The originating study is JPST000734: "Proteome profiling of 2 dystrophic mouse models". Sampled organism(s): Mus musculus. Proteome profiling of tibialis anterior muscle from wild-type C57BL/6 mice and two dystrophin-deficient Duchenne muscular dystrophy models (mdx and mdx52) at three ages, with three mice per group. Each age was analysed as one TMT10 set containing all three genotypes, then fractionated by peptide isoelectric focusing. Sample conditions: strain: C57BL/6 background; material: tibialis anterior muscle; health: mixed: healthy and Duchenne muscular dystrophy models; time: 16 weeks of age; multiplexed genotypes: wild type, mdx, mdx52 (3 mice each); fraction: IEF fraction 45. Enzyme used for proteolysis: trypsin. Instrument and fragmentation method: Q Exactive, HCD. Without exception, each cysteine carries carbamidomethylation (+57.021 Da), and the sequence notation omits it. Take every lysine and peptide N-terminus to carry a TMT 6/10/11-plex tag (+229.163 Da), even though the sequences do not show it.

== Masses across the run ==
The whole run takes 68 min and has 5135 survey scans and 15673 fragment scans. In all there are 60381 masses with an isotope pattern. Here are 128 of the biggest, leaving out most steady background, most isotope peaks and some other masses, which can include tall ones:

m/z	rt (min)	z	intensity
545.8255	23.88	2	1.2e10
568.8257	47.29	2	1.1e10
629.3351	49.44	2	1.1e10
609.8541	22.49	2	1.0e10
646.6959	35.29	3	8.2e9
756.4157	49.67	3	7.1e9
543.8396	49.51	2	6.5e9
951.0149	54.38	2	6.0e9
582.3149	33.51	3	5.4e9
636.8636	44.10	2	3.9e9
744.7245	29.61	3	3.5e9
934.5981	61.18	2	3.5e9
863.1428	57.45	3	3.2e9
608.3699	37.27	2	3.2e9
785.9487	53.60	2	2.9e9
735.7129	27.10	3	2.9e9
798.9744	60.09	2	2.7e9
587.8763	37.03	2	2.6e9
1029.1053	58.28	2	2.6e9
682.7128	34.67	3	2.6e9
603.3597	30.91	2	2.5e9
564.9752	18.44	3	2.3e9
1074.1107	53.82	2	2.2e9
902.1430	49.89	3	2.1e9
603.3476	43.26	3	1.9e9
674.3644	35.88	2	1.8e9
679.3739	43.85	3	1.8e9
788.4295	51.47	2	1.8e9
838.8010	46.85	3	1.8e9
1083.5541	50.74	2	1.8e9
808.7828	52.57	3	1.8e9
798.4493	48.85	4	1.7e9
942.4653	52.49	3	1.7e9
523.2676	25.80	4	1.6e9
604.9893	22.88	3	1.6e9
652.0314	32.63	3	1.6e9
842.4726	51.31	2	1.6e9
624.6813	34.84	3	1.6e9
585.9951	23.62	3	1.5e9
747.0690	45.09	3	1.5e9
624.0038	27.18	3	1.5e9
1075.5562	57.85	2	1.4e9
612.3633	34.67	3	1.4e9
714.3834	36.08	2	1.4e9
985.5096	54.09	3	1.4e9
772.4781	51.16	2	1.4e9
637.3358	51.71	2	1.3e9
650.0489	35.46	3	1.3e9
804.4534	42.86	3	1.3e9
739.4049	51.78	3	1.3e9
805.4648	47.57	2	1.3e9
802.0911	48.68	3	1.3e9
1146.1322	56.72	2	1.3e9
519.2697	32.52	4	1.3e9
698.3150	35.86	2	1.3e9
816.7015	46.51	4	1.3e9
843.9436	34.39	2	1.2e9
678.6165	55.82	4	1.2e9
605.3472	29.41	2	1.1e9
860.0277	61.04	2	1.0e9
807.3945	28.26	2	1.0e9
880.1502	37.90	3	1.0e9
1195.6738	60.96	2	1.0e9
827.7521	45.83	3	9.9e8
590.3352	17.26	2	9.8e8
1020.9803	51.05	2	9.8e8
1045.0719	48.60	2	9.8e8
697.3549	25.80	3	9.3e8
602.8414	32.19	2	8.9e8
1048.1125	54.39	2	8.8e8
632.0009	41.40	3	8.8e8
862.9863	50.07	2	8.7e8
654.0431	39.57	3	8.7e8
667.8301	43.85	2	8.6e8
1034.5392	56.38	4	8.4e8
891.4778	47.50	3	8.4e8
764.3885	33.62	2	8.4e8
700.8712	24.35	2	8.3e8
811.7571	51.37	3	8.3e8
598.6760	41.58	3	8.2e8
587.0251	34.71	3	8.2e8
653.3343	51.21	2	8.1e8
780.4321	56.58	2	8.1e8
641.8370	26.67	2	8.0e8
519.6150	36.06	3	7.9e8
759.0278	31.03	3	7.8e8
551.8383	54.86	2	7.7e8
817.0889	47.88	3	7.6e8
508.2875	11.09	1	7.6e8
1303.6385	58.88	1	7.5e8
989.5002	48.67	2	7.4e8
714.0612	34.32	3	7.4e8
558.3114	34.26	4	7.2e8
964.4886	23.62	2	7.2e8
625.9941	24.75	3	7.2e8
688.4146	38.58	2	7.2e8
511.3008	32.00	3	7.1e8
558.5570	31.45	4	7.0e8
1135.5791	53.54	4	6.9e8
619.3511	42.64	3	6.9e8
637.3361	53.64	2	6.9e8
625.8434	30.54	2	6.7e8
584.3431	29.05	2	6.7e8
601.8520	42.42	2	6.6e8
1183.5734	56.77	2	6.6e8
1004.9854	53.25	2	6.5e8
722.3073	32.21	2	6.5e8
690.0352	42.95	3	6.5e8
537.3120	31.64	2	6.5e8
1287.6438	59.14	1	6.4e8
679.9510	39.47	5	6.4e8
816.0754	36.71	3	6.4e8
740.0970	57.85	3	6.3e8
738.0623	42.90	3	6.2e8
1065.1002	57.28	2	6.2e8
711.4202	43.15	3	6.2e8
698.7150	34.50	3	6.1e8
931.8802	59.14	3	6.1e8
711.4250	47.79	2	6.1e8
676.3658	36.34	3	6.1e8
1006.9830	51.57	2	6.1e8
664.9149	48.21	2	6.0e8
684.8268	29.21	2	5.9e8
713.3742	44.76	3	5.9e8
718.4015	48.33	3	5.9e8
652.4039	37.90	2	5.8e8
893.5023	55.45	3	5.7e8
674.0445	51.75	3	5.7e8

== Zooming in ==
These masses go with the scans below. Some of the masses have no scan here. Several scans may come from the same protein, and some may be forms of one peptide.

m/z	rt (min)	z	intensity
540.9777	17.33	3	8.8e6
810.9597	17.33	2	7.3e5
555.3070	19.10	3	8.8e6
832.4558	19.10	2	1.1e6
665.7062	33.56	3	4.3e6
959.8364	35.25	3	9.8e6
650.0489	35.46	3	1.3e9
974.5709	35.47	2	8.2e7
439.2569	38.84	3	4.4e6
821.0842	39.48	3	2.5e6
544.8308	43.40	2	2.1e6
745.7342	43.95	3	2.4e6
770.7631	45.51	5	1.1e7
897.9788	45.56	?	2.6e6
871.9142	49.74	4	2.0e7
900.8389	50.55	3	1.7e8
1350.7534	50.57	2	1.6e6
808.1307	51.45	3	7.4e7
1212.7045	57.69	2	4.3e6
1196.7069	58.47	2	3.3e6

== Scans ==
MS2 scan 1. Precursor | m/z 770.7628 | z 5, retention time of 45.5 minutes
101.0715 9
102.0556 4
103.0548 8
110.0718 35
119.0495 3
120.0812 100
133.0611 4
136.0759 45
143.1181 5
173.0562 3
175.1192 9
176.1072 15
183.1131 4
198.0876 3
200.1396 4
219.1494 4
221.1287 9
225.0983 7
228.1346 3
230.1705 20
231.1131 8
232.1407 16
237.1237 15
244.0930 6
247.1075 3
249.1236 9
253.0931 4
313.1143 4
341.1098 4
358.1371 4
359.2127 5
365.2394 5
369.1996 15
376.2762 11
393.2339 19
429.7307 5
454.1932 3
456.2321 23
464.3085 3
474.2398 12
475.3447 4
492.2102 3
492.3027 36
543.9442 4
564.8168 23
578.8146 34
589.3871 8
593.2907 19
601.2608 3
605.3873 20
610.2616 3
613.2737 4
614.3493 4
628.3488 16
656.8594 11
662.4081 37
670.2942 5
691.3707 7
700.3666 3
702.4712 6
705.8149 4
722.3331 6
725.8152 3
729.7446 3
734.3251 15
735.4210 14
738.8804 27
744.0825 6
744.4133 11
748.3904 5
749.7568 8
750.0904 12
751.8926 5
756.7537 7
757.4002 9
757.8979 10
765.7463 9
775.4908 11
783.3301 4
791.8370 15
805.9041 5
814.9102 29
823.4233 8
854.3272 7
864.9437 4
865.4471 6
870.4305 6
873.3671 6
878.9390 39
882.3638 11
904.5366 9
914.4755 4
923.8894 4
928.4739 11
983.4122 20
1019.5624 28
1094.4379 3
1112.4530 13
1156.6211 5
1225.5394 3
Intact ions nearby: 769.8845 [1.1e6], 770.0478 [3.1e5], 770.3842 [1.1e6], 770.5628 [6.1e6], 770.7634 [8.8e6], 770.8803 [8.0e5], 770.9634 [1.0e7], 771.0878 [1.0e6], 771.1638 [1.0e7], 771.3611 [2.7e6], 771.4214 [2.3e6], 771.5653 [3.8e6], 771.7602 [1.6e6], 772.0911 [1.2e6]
Proposed sequence: YVIGLEDHVGSNDQVFTYN(+0.98)GANLETCEHSHGR isolated at M+1 [0.90]
Peaks accounted for:
101.07: imm(Q)
102.06: imm(E)
110.07: imm(H)
120.08: imm(F)
136.08: imm(Y)
173.06: internal-N(+0.98)G
175.12: y1
200.14: internal-QV-CO
221.13: internal-FT-CO
225.10: internal-HS
228.13: internal-QV
230.17: intact tag
231.11: internal-FT-H2O
232.14: y2
244.09: internal-DQ
249.12: internal-FT
253.09: internal-DH
358.14: internal-NDQ
365.24: a1
369.20: y3
393.23: b1
456.23: y4
464.31: a2
492.21: y8²⁺
492.30: b2
578.81: b8²⁺
593.29: y5
605.39: b3
613.27: y10²⁺
628.35: b9²⁺
656.86: b10²⁺
662.41: b4
670.29: y11²⁺
691.37: b11-H2O²⁺
705.81: y12²⁺
722.33: y6
725.82: y13-NH3²⁺
734.33: y13²⁺
748.39: b12-H2O²⁺
757.40: b12²⁺
757.90: b12²⁺ iso1
775.49: b5
783.33: y14-NH3²⁺
791.84: y14²⁺
805.90: b13-H2O²⁺
814.91: b13²⁺
870.43: b14-NH3²⁺
873.37: y15²⁺
878.94: b14²⁺
882.36: y7
904.54: b6
923.89: y16²⁺
928.47: b15²⁺
983.41: y8
1019.56: b7
1094.44: y9-H2O
1112.45: y9
1156.62: b8
1225.54: y10

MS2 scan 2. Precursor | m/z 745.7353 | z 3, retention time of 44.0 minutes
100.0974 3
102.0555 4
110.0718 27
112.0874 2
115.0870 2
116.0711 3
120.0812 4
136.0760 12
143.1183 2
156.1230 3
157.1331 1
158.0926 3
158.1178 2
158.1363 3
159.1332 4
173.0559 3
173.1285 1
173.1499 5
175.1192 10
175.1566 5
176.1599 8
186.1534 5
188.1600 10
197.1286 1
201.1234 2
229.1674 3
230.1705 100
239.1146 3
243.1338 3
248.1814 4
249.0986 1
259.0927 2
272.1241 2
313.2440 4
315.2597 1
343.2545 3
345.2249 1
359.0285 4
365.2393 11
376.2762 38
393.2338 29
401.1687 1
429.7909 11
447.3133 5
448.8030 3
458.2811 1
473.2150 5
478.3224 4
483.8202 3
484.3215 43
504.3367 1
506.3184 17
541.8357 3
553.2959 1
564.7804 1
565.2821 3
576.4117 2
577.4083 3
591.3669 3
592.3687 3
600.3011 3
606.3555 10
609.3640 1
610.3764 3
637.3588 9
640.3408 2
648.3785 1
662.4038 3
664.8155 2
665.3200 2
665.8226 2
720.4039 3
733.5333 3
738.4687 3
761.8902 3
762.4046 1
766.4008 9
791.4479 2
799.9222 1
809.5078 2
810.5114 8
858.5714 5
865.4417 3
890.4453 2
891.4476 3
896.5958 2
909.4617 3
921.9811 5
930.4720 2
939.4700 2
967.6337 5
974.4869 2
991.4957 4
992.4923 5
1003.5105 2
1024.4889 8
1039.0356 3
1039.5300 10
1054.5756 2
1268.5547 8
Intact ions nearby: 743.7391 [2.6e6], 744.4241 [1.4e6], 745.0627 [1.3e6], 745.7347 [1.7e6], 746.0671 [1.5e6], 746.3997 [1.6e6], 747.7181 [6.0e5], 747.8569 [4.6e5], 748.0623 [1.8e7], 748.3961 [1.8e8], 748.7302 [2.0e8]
Proposed sequence: YLMEE(+14.02)DEDAYKK [0.85]; alternatively YLME(+14.02)EDEDAYKK [0.05]
Fragments explained for the first candidate:
102.06: imm(E)
136.08: imm(Y)
230.17: intact tag
365.24: a1
376.28: y1
393.23: b1
448.80: y3²⁺
478.32: a2
484.32: y4²⁺
506.32: b2
541.84: y5²⁺
592.37: internal-AYK
606.36: y6²⁺
609.36: a3
637.36: b3
733.53: y2
766.40: b4
799.92: y9²⁺
865.44: y10²⁺
891.45: b5-H2O
896.60: y3
909.46: b5
921.98: y11²⁺
967.63: y4
1024.49: b6
1268.55: b8

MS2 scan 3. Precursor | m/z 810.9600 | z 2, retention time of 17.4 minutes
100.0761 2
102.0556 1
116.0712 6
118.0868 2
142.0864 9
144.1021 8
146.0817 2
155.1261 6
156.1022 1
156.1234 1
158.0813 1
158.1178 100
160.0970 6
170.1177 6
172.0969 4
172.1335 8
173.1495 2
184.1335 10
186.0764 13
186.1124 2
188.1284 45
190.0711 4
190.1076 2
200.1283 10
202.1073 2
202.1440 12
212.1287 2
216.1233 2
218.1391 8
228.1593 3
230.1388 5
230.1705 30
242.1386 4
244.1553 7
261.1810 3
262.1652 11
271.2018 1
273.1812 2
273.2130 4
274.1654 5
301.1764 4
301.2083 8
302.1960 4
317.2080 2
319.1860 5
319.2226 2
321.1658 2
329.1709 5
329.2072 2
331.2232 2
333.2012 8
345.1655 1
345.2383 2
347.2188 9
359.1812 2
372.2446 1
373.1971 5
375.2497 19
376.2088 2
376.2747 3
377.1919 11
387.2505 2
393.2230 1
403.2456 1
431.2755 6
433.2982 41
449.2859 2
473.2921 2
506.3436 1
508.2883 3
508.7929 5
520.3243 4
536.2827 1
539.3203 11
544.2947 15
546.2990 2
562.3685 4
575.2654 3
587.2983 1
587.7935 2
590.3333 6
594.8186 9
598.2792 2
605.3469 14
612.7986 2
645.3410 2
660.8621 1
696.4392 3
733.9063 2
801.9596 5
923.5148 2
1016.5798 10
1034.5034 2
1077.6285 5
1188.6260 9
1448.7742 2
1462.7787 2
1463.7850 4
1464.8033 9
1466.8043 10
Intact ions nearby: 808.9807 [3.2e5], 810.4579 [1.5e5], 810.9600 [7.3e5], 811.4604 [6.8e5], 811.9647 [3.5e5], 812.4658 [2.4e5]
Proposed sequence: AAGDKDGDGK [0.95]
Peaks accounted for:
230.17: intact tag
273.21: a1
301.21: b1
372.24: b2
376.27: y1
433.30: y2
508.79: b6²⁺
539.32: y6²⁺
544.29: b4
594.82: b8²⁺
605.35: y4
645.34: internal-GDKD
660.86: y9²⁺
801.96: precursor-H2O²⁺
1016.58: b6
1077.63: y6
1188.63: b8

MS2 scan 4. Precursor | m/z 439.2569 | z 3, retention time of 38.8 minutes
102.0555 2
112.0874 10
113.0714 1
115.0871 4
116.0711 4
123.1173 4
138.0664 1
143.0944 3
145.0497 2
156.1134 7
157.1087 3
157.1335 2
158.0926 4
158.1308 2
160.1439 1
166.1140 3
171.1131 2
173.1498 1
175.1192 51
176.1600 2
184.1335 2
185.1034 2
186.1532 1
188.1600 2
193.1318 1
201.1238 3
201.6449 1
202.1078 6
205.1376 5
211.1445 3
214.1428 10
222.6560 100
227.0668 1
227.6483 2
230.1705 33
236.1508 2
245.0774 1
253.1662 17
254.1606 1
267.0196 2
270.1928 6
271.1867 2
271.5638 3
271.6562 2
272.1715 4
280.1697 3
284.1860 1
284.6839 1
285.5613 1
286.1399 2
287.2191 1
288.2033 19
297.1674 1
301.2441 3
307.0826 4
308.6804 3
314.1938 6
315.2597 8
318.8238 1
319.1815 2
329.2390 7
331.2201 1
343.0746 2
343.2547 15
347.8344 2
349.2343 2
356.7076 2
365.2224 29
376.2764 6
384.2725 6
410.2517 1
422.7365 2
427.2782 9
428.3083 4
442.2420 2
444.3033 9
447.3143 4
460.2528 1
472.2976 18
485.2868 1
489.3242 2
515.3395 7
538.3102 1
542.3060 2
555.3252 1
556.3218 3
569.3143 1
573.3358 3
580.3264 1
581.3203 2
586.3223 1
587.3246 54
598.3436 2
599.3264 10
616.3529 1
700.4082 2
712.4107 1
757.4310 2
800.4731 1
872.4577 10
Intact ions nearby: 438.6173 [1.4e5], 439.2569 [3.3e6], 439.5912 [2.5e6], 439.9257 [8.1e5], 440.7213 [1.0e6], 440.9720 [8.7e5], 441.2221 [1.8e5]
Proposed sequence: LEDLGDLRR [0.99]
Peaks accounted for:
102.06: imm(E)
112.09: imm(R-NH3)
157.11: y1-H2O
158.09: y1-NH3
166.11: y2²⁺
171.11: internal-LG
175.12: y1
214.14: y3-NH3²⁺
222.66: y3²⁺
227.07: internal-ED-H2O
230.17: intact tag
245.08: internal-ED
270.19: internal-LR
271.66: y4-NH3²⁺
280.17: y4²⁺
286.14: internal-DLG
308.68: y5²⁺
314.19: y2-NH3
315.26: a1
331.22: y2
343.25: b1
356.71: y6-NH3²⁺
365.22: y6²⁺
422.74: y7²⁺
427.28: y3-NH3
442.24: internal-GDLR
444.30: y3
472.30: b2
542.31: y4-NH3
569.31: b3-H2O
587.32: b3
598.34: y5-H2O
599.33: y5-NH3
616.35: y5
700.41: b4
712.41: y6-NH3
757.43: b5
872.46: b6

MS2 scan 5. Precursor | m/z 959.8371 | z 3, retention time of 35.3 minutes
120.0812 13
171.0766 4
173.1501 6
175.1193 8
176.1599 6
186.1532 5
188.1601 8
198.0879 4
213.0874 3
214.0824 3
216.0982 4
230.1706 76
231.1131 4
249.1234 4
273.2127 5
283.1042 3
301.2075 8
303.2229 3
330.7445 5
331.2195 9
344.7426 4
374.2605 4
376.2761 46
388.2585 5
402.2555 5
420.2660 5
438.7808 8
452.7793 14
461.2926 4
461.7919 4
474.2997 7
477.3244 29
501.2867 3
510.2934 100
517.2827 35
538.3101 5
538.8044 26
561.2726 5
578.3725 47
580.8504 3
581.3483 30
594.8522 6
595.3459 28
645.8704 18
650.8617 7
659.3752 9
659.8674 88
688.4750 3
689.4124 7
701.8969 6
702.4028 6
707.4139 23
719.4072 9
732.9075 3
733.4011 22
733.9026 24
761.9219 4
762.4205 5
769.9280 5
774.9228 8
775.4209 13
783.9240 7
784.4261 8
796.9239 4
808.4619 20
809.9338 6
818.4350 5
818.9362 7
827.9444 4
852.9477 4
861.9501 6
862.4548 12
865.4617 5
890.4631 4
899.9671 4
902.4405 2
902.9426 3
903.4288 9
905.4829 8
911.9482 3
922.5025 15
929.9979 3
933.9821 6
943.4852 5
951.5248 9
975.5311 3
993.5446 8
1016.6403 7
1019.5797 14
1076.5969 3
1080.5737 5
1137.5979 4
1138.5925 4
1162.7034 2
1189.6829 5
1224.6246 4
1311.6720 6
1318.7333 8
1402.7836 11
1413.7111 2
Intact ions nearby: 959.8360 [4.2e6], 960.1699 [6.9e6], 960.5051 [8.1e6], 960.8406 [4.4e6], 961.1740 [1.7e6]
Proposed sequence: TKSEN(+0.98)GLEFTSSGSANTETTK [0.99]
Peaks accounted for:
120.08: imm(F)
198.09: internal-NT-H2O
216.10: internal-NT
230.17: intact tag
231.11: internal-FT-H2O
249.12: internal-FT
303.22: a1
331.22: b1
344.74: b2²⁺
376.28: y1
388.26: b3²⁺
452.78: b4²⁺
477.32: y2
501.29: b5-H2O²⁺
510.29: b5²⁺
538.80: b6²⁺
578.37: y3
595.35: b7²⁺
650.86: b8-H2O²⁺
659.87: b8²⁺
688.48: b2
707.41: y4
733.40: b9²⁺
733.90: b9²⁺ iso1
774.92: b10-H2O²⁺
775.42: b10-H2O²⁺ iso1
783.92: b10²⁺
784.43: b10²⁺ iso1
808.46: y5
818.44: b11-H2O²⁺
818.94: b11-NH3²⁺
861.95: b12-H2O²⁺
862.45: b12-H2O²⁺ iso1
890.46: b13-H2O²⁺
905.48: y6-NH3
922.50: y6
933.98: b14-H2O²⁺
975.53: y7-H2O
993.54: y7
1019.58: b5
1076.60: b6
1080.57: y8
1137.60: y9
1138.59: y9 iso1
1189.68: b7
1224.62: y10
1311.67: y11
1318.73: b8

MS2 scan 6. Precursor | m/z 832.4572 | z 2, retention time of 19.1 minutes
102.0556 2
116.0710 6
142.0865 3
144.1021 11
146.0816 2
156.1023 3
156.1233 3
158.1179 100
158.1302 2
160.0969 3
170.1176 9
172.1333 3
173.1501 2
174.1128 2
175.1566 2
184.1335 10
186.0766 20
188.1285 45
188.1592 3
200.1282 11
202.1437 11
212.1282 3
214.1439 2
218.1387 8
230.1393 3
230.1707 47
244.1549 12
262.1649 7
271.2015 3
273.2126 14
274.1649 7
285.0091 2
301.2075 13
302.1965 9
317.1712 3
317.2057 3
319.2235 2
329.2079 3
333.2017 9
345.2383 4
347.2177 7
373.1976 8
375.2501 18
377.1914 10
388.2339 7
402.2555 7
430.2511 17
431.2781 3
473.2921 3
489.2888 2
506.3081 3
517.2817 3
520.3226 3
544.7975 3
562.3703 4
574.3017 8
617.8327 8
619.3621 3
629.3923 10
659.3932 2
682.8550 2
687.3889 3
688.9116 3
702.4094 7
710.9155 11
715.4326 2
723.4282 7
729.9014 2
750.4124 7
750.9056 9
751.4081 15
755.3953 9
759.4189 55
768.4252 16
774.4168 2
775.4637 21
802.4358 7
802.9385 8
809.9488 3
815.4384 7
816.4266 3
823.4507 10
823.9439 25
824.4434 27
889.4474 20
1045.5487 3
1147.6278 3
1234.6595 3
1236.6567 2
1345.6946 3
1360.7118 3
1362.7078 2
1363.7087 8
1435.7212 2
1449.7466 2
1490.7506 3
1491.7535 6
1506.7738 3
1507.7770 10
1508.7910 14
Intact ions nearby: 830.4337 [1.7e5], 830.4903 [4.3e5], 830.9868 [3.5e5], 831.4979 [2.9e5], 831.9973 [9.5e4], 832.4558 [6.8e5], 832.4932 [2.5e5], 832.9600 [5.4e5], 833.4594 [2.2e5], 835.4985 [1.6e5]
Proposed sequence: AESGLSDRKDQ [0.99]
Peaks accounted for:
102.06: imm(E)
230.17: intact tag
273.21: a1
301.21: b1
402.26: a2
430.25: b2
489.29: a3
517.28: b3
574.30: b4
617.83: y9²⁺
619.36: y3
629.39: internal-DRK
659.39: a5
687.39: b5
750.41: b10-H2O²⁺
750.91: b10-NH3²⁺
751.41: b10-NH3²⁺ iso1
759.42: b10²⁺
774.42: b6
775.46: y4
823.45: precursor-H2O²⁺
823.94: precursor-NH3²⁺
824.44: precursor-NH3²⁺ iso1
889.45: b7
1045.55: b8
1147.63: y8
1234.66: y9
1345.69: y10-H2O
1363.71: y10

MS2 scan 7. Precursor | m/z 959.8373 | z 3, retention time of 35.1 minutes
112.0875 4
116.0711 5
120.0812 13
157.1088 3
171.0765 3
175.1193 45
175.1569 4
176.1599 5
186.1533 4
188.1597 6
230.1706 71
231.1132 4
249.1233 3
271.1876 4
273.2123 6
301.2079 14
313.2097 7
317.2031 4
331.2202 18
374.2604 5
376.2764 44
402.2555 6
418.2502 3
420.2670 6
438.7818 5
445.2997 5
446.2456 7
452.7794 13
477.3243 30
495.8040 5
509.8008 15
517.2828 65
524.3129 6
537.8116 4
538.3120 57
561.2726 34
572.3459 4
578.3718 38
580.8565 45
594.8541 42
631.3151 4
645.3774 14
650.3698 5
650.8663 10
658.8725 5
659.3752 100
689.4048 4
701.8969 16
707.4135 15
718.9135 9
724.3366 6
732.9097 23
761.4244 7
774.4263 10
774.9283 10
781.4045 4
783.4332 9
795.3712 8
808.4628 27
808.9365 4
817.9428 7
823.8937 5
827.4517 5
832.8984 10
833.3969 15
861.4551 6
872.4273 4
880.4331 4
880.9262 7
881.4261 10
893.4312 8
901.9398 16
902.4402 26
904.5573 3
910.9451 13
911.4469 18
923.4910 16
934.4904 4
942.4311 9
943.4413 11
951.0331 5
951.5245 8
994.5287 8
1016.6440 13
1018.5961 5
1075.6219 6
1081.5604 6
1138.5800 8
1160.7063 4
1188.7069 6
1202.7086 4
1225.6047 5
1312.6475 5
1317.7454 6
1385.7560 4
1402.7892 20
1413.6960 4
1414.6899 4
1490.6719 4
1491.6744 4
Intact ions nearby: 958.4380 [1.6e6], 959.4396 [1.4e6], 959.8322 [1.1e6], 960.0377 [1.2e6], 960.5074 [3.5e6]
Same precursor as scan 5 and at about the same time. A modification may sit on another residue here, which would move the fragments between the two sites. Recurring here: scan 5's b1, b4²⁺, y1, y2, y3, y4 and y5.
Proposed sequence: TKSENGLEFTSSGSAN(+0.98)TETTK [0.99]
Peaks accounted for:
120.08: imm(F)
230.17: intact tag
231.11: internal-FT-H2O
249.12: internal-FT
331.22: b1
376.28: y1
445.30: internal-KS
452.78: b4²⁺
477.32: y2
509.80: b5²⁺
538.31: b6²⁺
578.37: y3
594.85: b7²⁺
650.37: b8-H2O²⁺
650.87: b8-NH3²⁺
659.38: b8²⁺
689.40: y4-H2O
707.41: y4
732.91: b9²⁺
774.43: b10-H2O²⁺
774.93: b10-H2O²⁺ iso1
783.43: b10²⁺
808.46: y5
817.94: b11-H2O²⁺
861.46: b12-H2O²⁺
893.43: y15-NH3²⁺
901.94: y15²⁺
902.44: y15²⁺ iso1
904.56: b4
923.49: y6
994.53: y7
1018.60: b5
1075.62: b6
1081.56: y8
1138.58: y9
1160.71: a7
1188.71: b7
1225.60: y10
1312.65: y11
1317.75: b8
1413.70: y12
1414.69: y12 iso1

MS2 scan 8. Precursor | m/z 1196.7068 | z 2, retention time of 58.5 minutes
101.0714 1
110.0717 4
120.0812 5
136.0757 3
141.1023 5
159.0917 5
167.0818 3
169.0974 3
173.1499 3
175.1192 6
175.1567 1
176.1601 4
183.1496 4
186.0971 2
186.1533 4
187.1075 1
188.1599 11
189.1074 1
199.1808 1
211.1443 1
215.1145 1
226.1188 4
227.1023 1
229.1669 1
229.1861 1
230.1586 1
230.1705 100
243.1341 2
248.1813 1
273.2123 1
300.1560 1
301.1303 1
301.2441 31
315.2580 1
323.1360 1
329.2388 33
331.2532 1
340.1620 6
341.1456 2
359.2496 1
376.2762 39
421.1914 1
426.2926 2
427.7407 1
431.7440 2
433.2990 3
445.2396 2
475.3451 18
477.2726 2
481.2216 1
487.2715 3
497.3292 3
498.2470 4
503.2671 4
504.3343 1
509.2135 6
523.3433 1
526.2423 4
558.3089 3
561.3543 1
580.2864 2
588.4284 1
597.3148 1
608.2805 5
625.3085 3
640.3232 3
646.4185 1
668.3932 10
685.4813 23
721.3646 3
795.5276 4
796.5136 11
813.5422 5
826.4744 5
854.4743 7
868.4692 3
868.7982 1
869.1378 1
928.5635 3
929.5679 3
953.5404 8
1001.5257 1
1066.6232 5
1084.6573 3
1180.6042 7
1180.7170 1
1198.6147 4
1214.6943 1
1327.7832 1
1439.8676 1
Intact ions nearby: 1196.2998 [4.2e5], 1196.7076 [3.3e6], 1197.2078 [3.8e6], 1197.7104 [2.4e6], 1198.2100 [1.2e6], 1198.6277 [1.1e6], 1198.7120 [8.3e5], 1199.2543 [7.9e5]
Proposed sequence: VPAGNWVLIEGVDQPIVK [0.99]
Peaks accounted for:
101.07: imm(Q)
141.10: internal-PA-CO
159.09: imm(W)
169.10: internal-PA
183.15: internal-PI-CO
211.14: internal-PI
226.12: internal-QP
230.17: intact tag
243.13: internal-IE
300.16: internal-IEG
301.13: internal-NW
301.24: a1
329.24: b1
340.16: internal-PAGN
341.15: internal-DQP
359.25: y1-NH3
376.28: y1
426.29: b2
475.35: y2
497.33: b3
526.24: internal-PAGNW
588.43: y3
625.31: internal-PAGNWV
668.39: b5
685.48: y4
796.51: y5-NH3
813.54: y5
826.47: a6
854.47: b6
928.56: y6
929.57: y6 iso1
953.54: b7
1066.62: b8
1084.66: y8
1439.87: y11

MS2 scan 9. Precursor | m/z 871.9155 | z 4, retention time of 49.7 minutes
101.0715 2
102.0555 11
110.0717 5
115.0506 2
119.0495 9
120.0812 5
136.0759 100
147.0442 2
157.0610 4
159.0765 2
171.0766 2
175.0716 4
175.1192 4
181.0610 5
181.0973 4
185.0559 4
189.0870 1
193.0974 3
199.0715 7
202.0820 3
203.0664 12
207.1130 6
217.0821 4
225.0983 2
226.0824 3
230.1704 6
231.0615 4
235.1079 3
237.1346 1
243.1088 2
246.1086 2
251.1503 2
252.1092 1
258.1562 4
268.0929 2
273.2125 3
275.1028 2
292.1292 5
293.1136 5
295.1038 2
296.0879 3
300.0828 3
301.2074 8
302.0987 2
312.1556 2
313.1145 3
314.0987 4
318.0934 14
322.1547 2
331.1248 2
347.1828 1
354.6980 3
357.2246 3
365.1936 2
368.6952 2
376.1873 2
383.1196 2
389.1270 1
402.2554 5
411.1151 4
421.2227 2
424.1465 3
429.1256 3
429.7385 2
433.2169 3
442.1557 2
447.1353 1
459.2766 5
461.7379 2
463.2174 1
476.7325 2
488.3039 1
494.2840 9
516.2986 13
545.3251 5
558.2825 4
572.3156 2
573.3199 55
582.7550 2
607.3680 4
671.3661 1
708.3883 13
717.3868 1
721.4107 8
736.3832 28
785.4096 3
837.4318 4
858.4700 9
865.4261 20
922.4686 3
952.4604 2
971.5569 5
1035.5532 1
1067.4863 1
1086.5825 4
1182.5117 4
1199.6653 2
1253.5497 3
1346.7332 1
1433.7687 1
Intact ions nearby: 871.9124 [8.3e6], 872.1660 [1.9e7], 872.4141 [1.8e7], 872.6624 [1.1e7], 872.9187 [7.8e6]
Proposed sequence: ATGGGYESDDAYQNSELSFLDIHNIHVM(+15.99)R [0.99]
Peaks accounted for:
101.07: imm(Q)
102.06: imm(E)
110.07: imm(H)
115.05: internal-GG
120.08: imm(F)
136.08: imm(Y)
159.08: internal-TG
175.07: internal-SD-CO
175.12: y1
185.06: internal-SD-H2O
189.09: internal-ES-CO
199.07: internal-ES-H2O
202.08: internal-NS
203.07: internal-SD
207.11: internal-AY-CO
217.08: internal-ES
230.17: intact tag
231.06: internal-DD
235.11: internal-AY
237.13: internal-HV
243.11: internal-QN
251.15: internal-IH
252.11: internal-HN
258.16: y2-CH4SO
273.21: a1
275.10: internal-YE-H2O
292.13: internal-YQ
293.11: internal-YE
300.08: internal-SDD-H2O
301.21: b1
302.10: internal-DDA
313.11: internal-NSE-H2O
318.09: internal-SDD
322.15: y2
331.12: internal-NSE
357.22: y3-CH4SO
365.19: internal-IHN
376.19: internal-FLD
402.26: b2
421.22: y3
429.74: y7-CH4SO²⁺
447.14: internal-ESDD
459.28: b3
461.74: y7²⁺
463.22: internal-SFLD
488.30: a4
494.28: y4-CH4SO
516.30: b4
545.33: a5
558.28: y4
573.32: b5
607.37: y5-CH4SO
671.37: y5
708.39: a6
721.41: y6-CH4SO
736.38: b6
785.41: y6
837.43: a7
858.47: y7-CH4SO
865.43: b7
922.47: y7
952.46: b8
971.56: y8-CH4SO
1035.55: y8
1067.49: b9
1086.58: y9-CH4SO
1182.51: b10
1199.67: y10-CH4SO
1253.55: b11
1346.73: y11-CH4SO
1433.77: y12-CH4SO

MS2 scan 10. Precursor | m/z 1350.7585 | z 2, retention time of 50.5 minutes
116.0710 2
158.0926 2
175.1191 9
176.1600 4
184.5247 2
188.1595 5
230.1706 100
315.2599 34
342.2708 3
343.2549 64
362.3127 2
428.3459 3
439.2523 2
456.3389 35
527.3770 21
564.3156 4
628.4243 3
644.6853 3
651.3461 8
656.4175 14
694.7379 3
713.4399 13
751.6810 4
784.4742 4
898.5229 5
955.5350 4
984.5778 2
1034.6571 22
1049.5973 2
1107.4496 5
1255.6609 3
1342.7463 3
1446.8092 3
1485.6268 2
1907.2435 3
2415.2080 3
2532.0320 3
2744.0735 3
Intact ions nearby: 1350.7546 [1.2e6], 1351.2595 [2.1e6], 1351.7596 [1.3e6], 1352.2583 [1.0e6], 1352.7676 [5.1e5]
Proposed sequence: IIAEGANGPTTPEADKIFLER [0.99]
Peaks accounted for:
158.09: y1-NH3
175.12: y1
230.17: intact tag
315.26: a1
343.25: b1
428.35: a2
456.34: b2
527.38: b3
564.32: y4
628.42: a4
656.42: b4
713.44: b5
784.47: b6
898.52: b7
955.54: b8
1034.66: y6
1446.81: y10

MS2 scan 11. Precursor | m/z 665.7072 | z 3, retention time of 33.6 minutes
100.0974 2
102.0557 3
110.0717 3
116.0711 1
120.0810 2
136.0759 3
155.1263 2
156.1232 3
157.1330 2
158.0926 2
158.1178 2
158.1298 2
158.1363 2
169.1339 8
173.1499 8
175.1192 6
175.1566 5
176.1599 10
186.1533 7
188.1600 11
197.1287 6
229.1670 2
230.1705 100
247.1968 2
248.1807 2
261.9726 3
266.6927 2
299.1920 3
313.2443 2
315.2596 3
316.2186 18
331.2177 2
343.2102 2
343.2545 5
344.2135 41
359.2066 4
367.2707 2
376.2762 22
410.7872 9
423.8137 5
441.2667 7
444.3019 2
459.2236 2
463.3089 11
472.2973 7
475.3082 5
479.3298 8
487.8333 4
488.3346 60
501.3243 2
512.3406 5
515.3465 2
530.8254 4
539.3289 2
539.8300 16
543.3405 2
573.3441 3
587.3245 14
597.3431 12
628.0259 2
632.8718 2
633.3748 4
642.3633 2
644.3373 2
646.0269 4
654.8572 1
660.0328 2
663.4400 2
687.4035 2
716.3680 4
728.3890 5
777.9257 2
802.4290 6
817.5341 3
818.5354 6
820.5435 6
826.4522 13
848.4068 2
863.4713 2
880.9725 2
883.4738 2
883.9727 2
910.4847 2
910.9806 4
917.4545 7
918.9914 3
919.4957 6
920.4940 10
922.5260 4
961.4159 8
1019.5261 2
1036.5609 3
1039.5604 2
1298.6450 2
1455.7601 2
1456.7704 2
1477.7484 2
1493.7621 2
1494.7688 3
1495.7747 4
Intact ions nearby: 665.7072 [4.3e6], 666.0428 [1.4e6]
Proposed sequence: NPVFDDEEKSK [0.99]
Peaks accounted for:
102.06: imm(E)
120.08: imm(F)
230.17: intact tag
316.22: a1
344.21: b1
376.28: y1
410.79: y3²⁺
441.27: b2
459.22: internal-PVFD
463.31: y2
475.31: y4²⁺
512.34: a3
530.83: y5-H2O²⁺
539.83: y5²⁺
597.34: y6²⁺
654.86: y7²⁺
660.03: precursor-NH3³⁺
687.40: b4
728.39: y8²⁺
777.93: y9²⁺
802.43: b5
826.45: y10²⁺
917.45: b6

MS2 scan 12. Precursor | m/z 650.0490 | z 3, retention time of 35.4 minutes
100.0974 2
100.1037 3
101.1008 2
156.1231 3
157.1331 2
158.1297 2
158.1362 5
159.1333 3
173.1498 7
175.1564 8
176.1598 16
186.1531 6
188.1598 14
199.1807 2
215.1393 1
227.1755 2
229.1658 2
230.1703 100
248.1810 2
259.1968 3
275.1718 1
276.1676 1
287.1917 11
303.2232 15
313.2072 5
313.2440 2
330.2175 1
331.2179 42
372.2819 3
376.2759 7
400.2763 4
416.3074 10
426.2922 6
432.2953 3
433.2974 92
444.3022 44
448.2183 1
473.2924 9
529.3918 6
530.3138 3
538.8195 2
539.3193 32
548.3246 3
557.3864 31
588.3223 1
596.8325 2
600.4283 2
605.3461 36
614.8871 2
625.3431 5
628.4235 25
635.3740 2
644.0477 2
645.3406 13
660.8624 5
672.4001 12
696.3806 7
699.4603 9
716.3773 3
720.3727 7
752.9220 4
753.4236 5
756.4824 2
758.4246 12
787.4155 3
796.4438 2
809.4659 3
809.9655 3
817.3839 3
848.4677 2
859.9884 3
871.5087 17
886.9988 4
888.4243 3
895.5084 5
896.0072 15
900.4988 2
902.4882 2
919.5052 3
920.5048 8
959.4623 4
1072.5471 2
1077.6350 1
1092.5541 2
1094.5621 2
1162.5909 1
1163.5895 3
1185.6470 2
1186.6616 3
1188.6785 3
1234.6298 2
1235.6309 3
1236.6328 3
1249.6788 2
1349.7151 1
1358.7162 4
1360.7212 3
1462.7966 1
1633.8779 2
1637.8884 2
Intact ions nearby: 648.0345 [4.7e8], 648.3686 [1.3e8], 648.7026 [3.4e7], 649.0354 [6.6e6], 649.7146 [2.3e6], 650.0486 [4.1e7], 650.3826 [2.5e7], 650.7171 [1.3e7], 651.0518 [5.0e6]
Against scan 3, the neutral mass is about 327.22 Da heavier. Recurring here: that scan's y1, y2, y4, y6, y6²⁺ and y9²⁺. Shifted by that mass, divided by the ion's charge: scan 3's b1 to 628.42 (b4 here), b2 to 699.46 (b5 here), b4 to 871.51 (b7 here), b6²⁺ to 672.40 (b9²⁺ here), b8²⁺ to 758.42 (b11²⁺ here).
Proposed sequence: TLLAAGDKDGDGK [0.99]
Peaks accounted for:
199.18: internal-LL-CO
227.18: internal-LL
230.17: intact tag
303.22: a1
331.22: b1
376.28: y1
416.31: a2
426.29: b2-H2O
433.30: y2
444.30: b2
473.29: internal-DK
529.39: a3
530.31: y3-H2O
539.32: y6²⁺
548.32: y3
557.39: b3
588.32: y4-NH3
596.83: y7²⁺
600.43: a4
605.35: y4
614.89: b8²⁺
625.34: y8²⁺
628.42: b4
644.05: precursor-H2O³⁺
645.34: internal-GDKD
660.86: y9²⁺
672.40: b9²⁺
696.38: y10²⁺
699.46: b5
720.37: y5
752.92: y11²⁺
753.42: y11²⁺ iso1
756.48: b6
758.42: b11²⁺
809.47: y12²⁺
809.97: y12²⁺ iso1
871.51: b7
1077.64: y6
1249.68: y8

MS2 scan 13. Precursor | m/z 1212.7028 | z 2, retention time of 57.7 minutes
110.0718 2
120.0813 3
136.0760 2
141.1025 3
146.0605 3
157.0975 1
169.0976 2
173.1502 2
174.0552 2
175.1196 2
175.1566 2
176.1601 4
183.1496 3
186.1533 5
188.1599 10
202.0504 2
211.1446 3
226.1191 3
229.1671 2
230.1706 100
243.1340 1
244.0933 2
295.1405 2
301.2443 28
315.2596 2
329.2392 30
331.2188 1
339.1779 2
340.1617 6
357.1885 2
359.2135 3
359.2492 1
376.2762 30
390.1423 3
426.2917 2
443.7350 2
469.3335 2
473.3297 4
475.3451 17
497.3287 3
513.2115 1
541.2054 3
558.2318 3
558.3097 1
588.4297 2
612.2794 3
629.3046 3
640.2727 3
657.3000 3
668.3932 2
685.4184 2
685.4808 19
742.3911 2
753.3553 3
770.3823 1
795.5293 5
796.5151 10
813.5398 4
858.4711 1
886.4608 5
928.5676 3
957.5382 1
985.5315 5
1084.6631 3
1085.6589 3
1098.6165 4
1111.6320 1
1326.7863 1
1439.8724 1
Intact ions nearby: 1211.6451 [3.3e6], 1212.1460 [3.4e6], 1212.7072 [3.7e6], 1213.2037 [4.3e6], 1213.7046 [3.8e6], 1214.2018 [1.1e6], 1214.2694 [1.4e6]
Against scan 8, this peptide measures about 31.99 Da heavier. Recurring here: that scan's y1, y2, y3, y4, y5, y6, y8 and y11. Shifted by that mass: scan 8's b6 to 886.46, b7 to 985.53, b8 to 1098.62.
Proposed sequence: VPAGNW(+31.99)VLIEGVDQPIVK [0.90]
Peaks accounted for:
141.10: internal-PA-CO
157.10: internal-GV
169.10: internal-PA
183.15: internal-PI-CO
211.14: internal-PI
226.12: internal-QP
230.17: intact tag
243.13: internal-IE
244.09: internal-DQ
301.24: a1
329.24: b1
340.16: internal-PAGN
359.25: y1-NH3
376.28: y1
390.14: internal-GNW(+31.99)
426.29: b2
469.33: a3
475.35: y2
497.33: b3
558.23: internal-PAGNW(+31.99)
588.43: y3
657.30: internal-PAGNW(+31.99)V
668.39: b5
685.48: y4
796.52: y5-NH3
813.54: y5
858.47: a6
886.46: b6
928.57: y6
957.54: a7
985.53: b7
1084.66: y8
1085.66: y8 iso1
1098.62: b8
1326.79: y10
1439.87: y11

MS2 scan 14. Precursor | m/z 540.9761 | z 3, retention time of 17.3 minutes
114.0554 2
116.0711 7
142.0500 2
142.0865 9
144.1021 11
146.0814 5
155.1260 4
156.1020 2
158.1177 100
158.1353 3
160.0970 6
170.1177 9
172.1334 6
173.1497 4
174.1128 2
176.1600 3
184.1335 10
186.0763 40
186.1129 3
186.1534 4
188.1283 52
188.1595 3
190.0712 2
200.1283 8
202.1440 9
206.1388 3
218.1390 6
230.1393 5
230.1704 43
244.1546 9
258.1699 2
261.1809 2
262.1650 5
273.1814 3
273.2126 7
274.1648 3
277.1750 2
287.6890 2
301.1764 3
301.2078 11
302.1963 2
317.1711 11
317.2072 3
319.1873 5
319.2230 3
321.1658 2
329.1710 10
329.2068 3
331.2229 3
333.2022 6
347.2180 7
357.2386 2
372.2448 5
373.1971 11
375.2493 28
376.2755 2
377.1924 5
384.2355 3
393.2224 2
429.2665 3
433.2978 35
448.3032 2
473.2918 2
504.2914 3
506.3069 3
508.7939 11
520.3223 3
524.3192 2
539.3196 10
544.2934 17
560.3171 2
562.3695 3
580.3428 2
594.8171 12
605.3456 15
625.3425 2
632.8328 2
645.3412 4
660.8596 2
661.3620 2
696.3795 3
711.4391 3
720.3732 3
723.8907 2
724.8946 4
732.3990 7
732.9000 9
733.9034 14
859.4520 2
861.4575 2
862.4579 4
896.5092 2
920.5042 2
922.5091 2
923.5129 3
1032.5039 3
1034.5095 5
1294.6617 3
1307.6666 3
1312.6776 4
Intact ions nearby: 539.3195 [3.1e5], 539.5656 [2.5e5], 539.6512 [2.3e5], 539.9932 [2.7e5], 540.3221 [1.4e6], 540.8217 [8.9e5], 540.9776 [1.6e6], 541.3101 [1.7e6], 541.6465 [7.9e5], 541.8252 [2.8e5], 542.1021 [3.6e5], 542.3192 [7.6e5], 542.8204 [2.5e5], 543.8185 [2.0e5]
Same neutral mass as scan 3, at another charge and at about the same time. Shared peaks include that scan's b4, b6²⁺, b8²⁺, y1, y2, y4, y6²⁺ and y9²⁺.
Proposed sequence: AAGDKDGDGK [0.99]
Peaks accounted for:
230.17: intact tag
273.21: a1
301.21: b1
372.24: b2
376.28: y1
429.27: b3
433.30: y2
508.79: b6²⁺
539.32: y6²⁺
544.29: b4
594.82: b8²⁺
605.35: y4
625.34: y8²⁺
660.86: y9²⁺
661.36: y9²⁺ iso1
720.37: y5

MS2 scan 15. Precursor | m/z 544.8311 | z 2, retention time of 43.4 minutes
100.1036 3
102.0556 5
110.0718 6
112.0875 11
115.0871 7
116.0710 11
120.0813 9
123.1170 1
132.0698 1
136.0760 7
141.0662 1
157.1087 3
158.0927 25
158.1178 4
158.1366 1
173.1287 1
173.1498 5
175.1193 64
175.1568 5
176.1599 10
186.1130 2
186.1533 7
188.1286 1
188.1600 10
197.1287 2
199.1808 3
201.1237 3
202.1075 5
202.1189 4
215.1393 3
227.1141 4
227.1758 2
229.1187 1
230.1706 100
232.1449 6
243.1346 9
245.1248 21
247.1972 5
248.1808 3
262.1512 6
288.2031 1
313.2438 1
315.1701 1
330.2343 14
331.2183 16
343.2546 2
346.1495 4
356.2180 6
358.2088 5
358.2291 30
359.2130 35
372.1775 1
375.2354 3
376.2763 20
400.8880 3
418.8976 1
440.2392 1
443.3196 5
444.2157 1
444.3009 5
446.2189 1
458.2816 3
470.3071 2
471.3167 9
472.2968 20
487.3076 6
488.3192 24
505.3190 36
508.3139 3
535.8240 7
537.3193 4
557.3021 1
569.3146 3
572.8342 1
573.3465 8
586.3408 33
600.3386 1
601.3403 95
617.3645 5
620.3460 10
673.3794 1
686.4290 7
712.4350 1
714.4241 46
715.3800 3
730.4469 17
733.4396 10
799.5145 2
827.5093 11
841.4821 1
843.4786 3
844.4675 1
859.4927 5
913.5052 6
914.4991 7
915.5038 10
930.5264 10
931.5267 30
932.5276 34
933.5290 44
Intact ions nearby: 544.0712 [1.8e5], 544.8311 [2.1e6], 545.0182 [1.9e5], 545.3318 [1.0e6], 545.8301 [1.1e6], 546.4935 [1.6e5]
Proposed sequence: ELEILSR [0.98]
Peaks accounted for:
102.06: imm(E)
112.09: imm(R-NH3)
157.11: y1-H2O
158.09: y1-NH3
175.12: y1
230.17: intact tag
245.12: y2-NH3
262.15: y2
331.22: a1
356.22: internal-LEI
358.21: y3-NH3
359.21: b1
375.24: y3
444.30: a2
470.31: y4-H2O
472.30: b2
488.32: y4
535.82: precursor-H2O²⁺
573.35: a3
600.34: y5-NH3
601.34: b3
617.36: y5
686.43: a4
712.44: y6-H2O
714.42: b4
730.45: y6
799.51: a5
827.51: b5

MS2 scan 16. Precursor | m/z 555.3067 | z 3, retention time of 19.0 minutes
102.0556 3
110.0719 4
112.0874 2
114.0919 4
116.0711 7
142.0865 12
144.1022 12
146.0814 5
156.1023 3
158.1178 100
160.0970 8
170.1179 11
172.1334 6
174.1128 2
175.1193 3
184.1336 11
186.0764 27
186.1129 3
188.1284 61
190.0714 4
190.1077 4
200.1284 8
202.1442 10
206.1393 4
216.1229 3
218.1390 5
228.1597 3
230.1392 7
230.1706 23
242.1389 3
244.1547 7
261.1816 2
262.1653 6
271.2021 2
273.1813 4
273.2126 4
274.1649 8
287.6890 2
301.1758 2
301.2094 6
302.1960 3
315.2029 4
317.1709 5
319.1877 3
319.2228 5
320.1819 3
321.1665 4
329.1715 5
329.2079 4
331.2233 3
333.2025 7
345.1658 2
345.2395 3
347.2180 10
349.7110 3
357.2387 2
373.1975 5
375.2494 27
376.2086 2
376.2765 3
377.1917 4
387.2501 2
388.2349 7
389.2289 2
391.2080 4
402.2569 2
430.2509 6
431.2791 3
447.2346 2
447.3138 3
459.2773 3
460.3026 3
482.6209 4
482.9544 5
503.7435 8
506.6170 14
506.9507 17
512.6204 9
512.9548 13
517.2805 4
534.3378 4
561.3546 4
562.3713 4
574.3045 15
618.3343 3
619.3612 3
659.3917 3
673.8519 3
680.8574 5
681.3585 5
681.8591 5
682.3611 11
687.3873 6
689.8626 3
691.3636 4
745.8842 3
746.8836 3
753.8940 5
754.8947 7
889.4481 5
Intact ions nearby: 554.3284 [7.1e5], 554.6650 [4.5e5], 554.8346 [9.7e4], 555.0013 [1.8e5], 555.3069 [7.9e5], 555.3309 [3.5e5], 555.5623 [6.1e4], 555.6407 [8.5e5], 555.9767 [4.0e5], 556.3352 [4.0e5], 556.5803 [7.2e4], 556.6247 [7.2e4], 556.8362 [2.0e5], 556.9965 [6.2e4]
The same neutral mass as scan 6, at another charge and at about the same time. The peaks in common include scan 6's b1, b2, b3, b4, b5, b7 and y3.
Proposed sequence: AESGLSDRKDQ [0.90]
Peaks accounted for:
102.06: imm(E)
112.09: imm(R-NH3)
230.17: intact tag
273.21: a1
301.18: y3-H2O²⁺
301.21: b1
388.23: y4²⁺
402.26: a2
430.25: b2
517.28: b3
574.30: b4
619.36: y3
659.39: a5
682.36: y10²⁺
687.39: b5
889.45: b7

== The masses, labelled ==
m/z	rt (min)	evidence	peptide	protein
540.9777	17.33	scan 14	AAGDKDGDGK	Pvalb
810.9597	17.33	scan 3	AAGDKDGDGK	Pvalb
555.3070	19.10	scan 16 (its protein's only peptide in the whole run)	AESGLSDRKDQ	Them6 (rests on one peptide)
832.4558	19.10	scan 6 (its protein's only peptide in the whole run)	AESGLSDRKDQ	Them6 (rests on one peptide)
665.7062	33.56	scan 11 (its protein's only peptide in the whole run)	NPVFDDEEKSK	Gga3 (rests on one peptide)
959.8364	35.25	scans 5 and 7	TKSEN(+0.98)GLEFTSSGSANTETTK	Vdac1
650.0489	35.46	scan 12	TLLAAGDKDGDGK	Pvalb
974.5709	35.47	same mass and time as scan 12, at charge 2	TLLAAGDKDGDGK	Pvalb
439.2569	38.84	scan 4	LEDLGDLRR	Hook3
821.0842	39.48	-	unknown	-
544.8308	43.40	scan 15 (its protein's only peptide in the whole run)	ELEILSR	Wdcp (rests on one peptide)
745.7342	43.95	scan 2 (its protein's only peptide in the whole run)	YLMEE(+14.02)DEDAYKK (site uncertain)	Rpl5 (rests on one peptide)
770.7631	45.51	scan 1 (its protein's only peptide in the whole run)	YVIGLEDHVGSNDQVFTYN(+0.98)GANLETCEHSHGR isolated at M+1	Nid2 (rests on one peptide)
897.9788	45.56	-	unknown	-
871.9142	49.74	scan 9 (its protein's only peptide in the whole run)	ATGGGYESDDAYQNSELSFLDIHNIHVM(+15.99)R	Mtm1 (rests on one peptide)
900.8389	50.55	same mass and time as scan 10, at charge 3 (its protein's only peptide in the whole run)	IIAEGANGPTTPEADKIFLER	Glud1 (rests on one peptide)
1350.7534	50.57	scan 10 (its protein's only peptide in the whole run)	IIAEGANGPTTPEADKIFLER	Glud1 (rests on one peptide)
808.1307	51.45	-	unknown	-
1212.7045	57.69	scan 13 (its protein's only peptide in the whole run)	VPAGNW(+31.99)VLIEGVDQPIVK	Eftud2 (rests on one peptide)
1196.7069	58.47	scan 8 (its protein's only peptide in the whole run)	VPAGNWVLIEGVDQPIVK	Eftud2 (rests on one peptide)

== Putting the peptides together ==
- Scans 3, 12 and 14: 2 peptides of Parvalbumin alpha (Pvalb, P32848). These scans cover residues 85-97 of its 110 residues.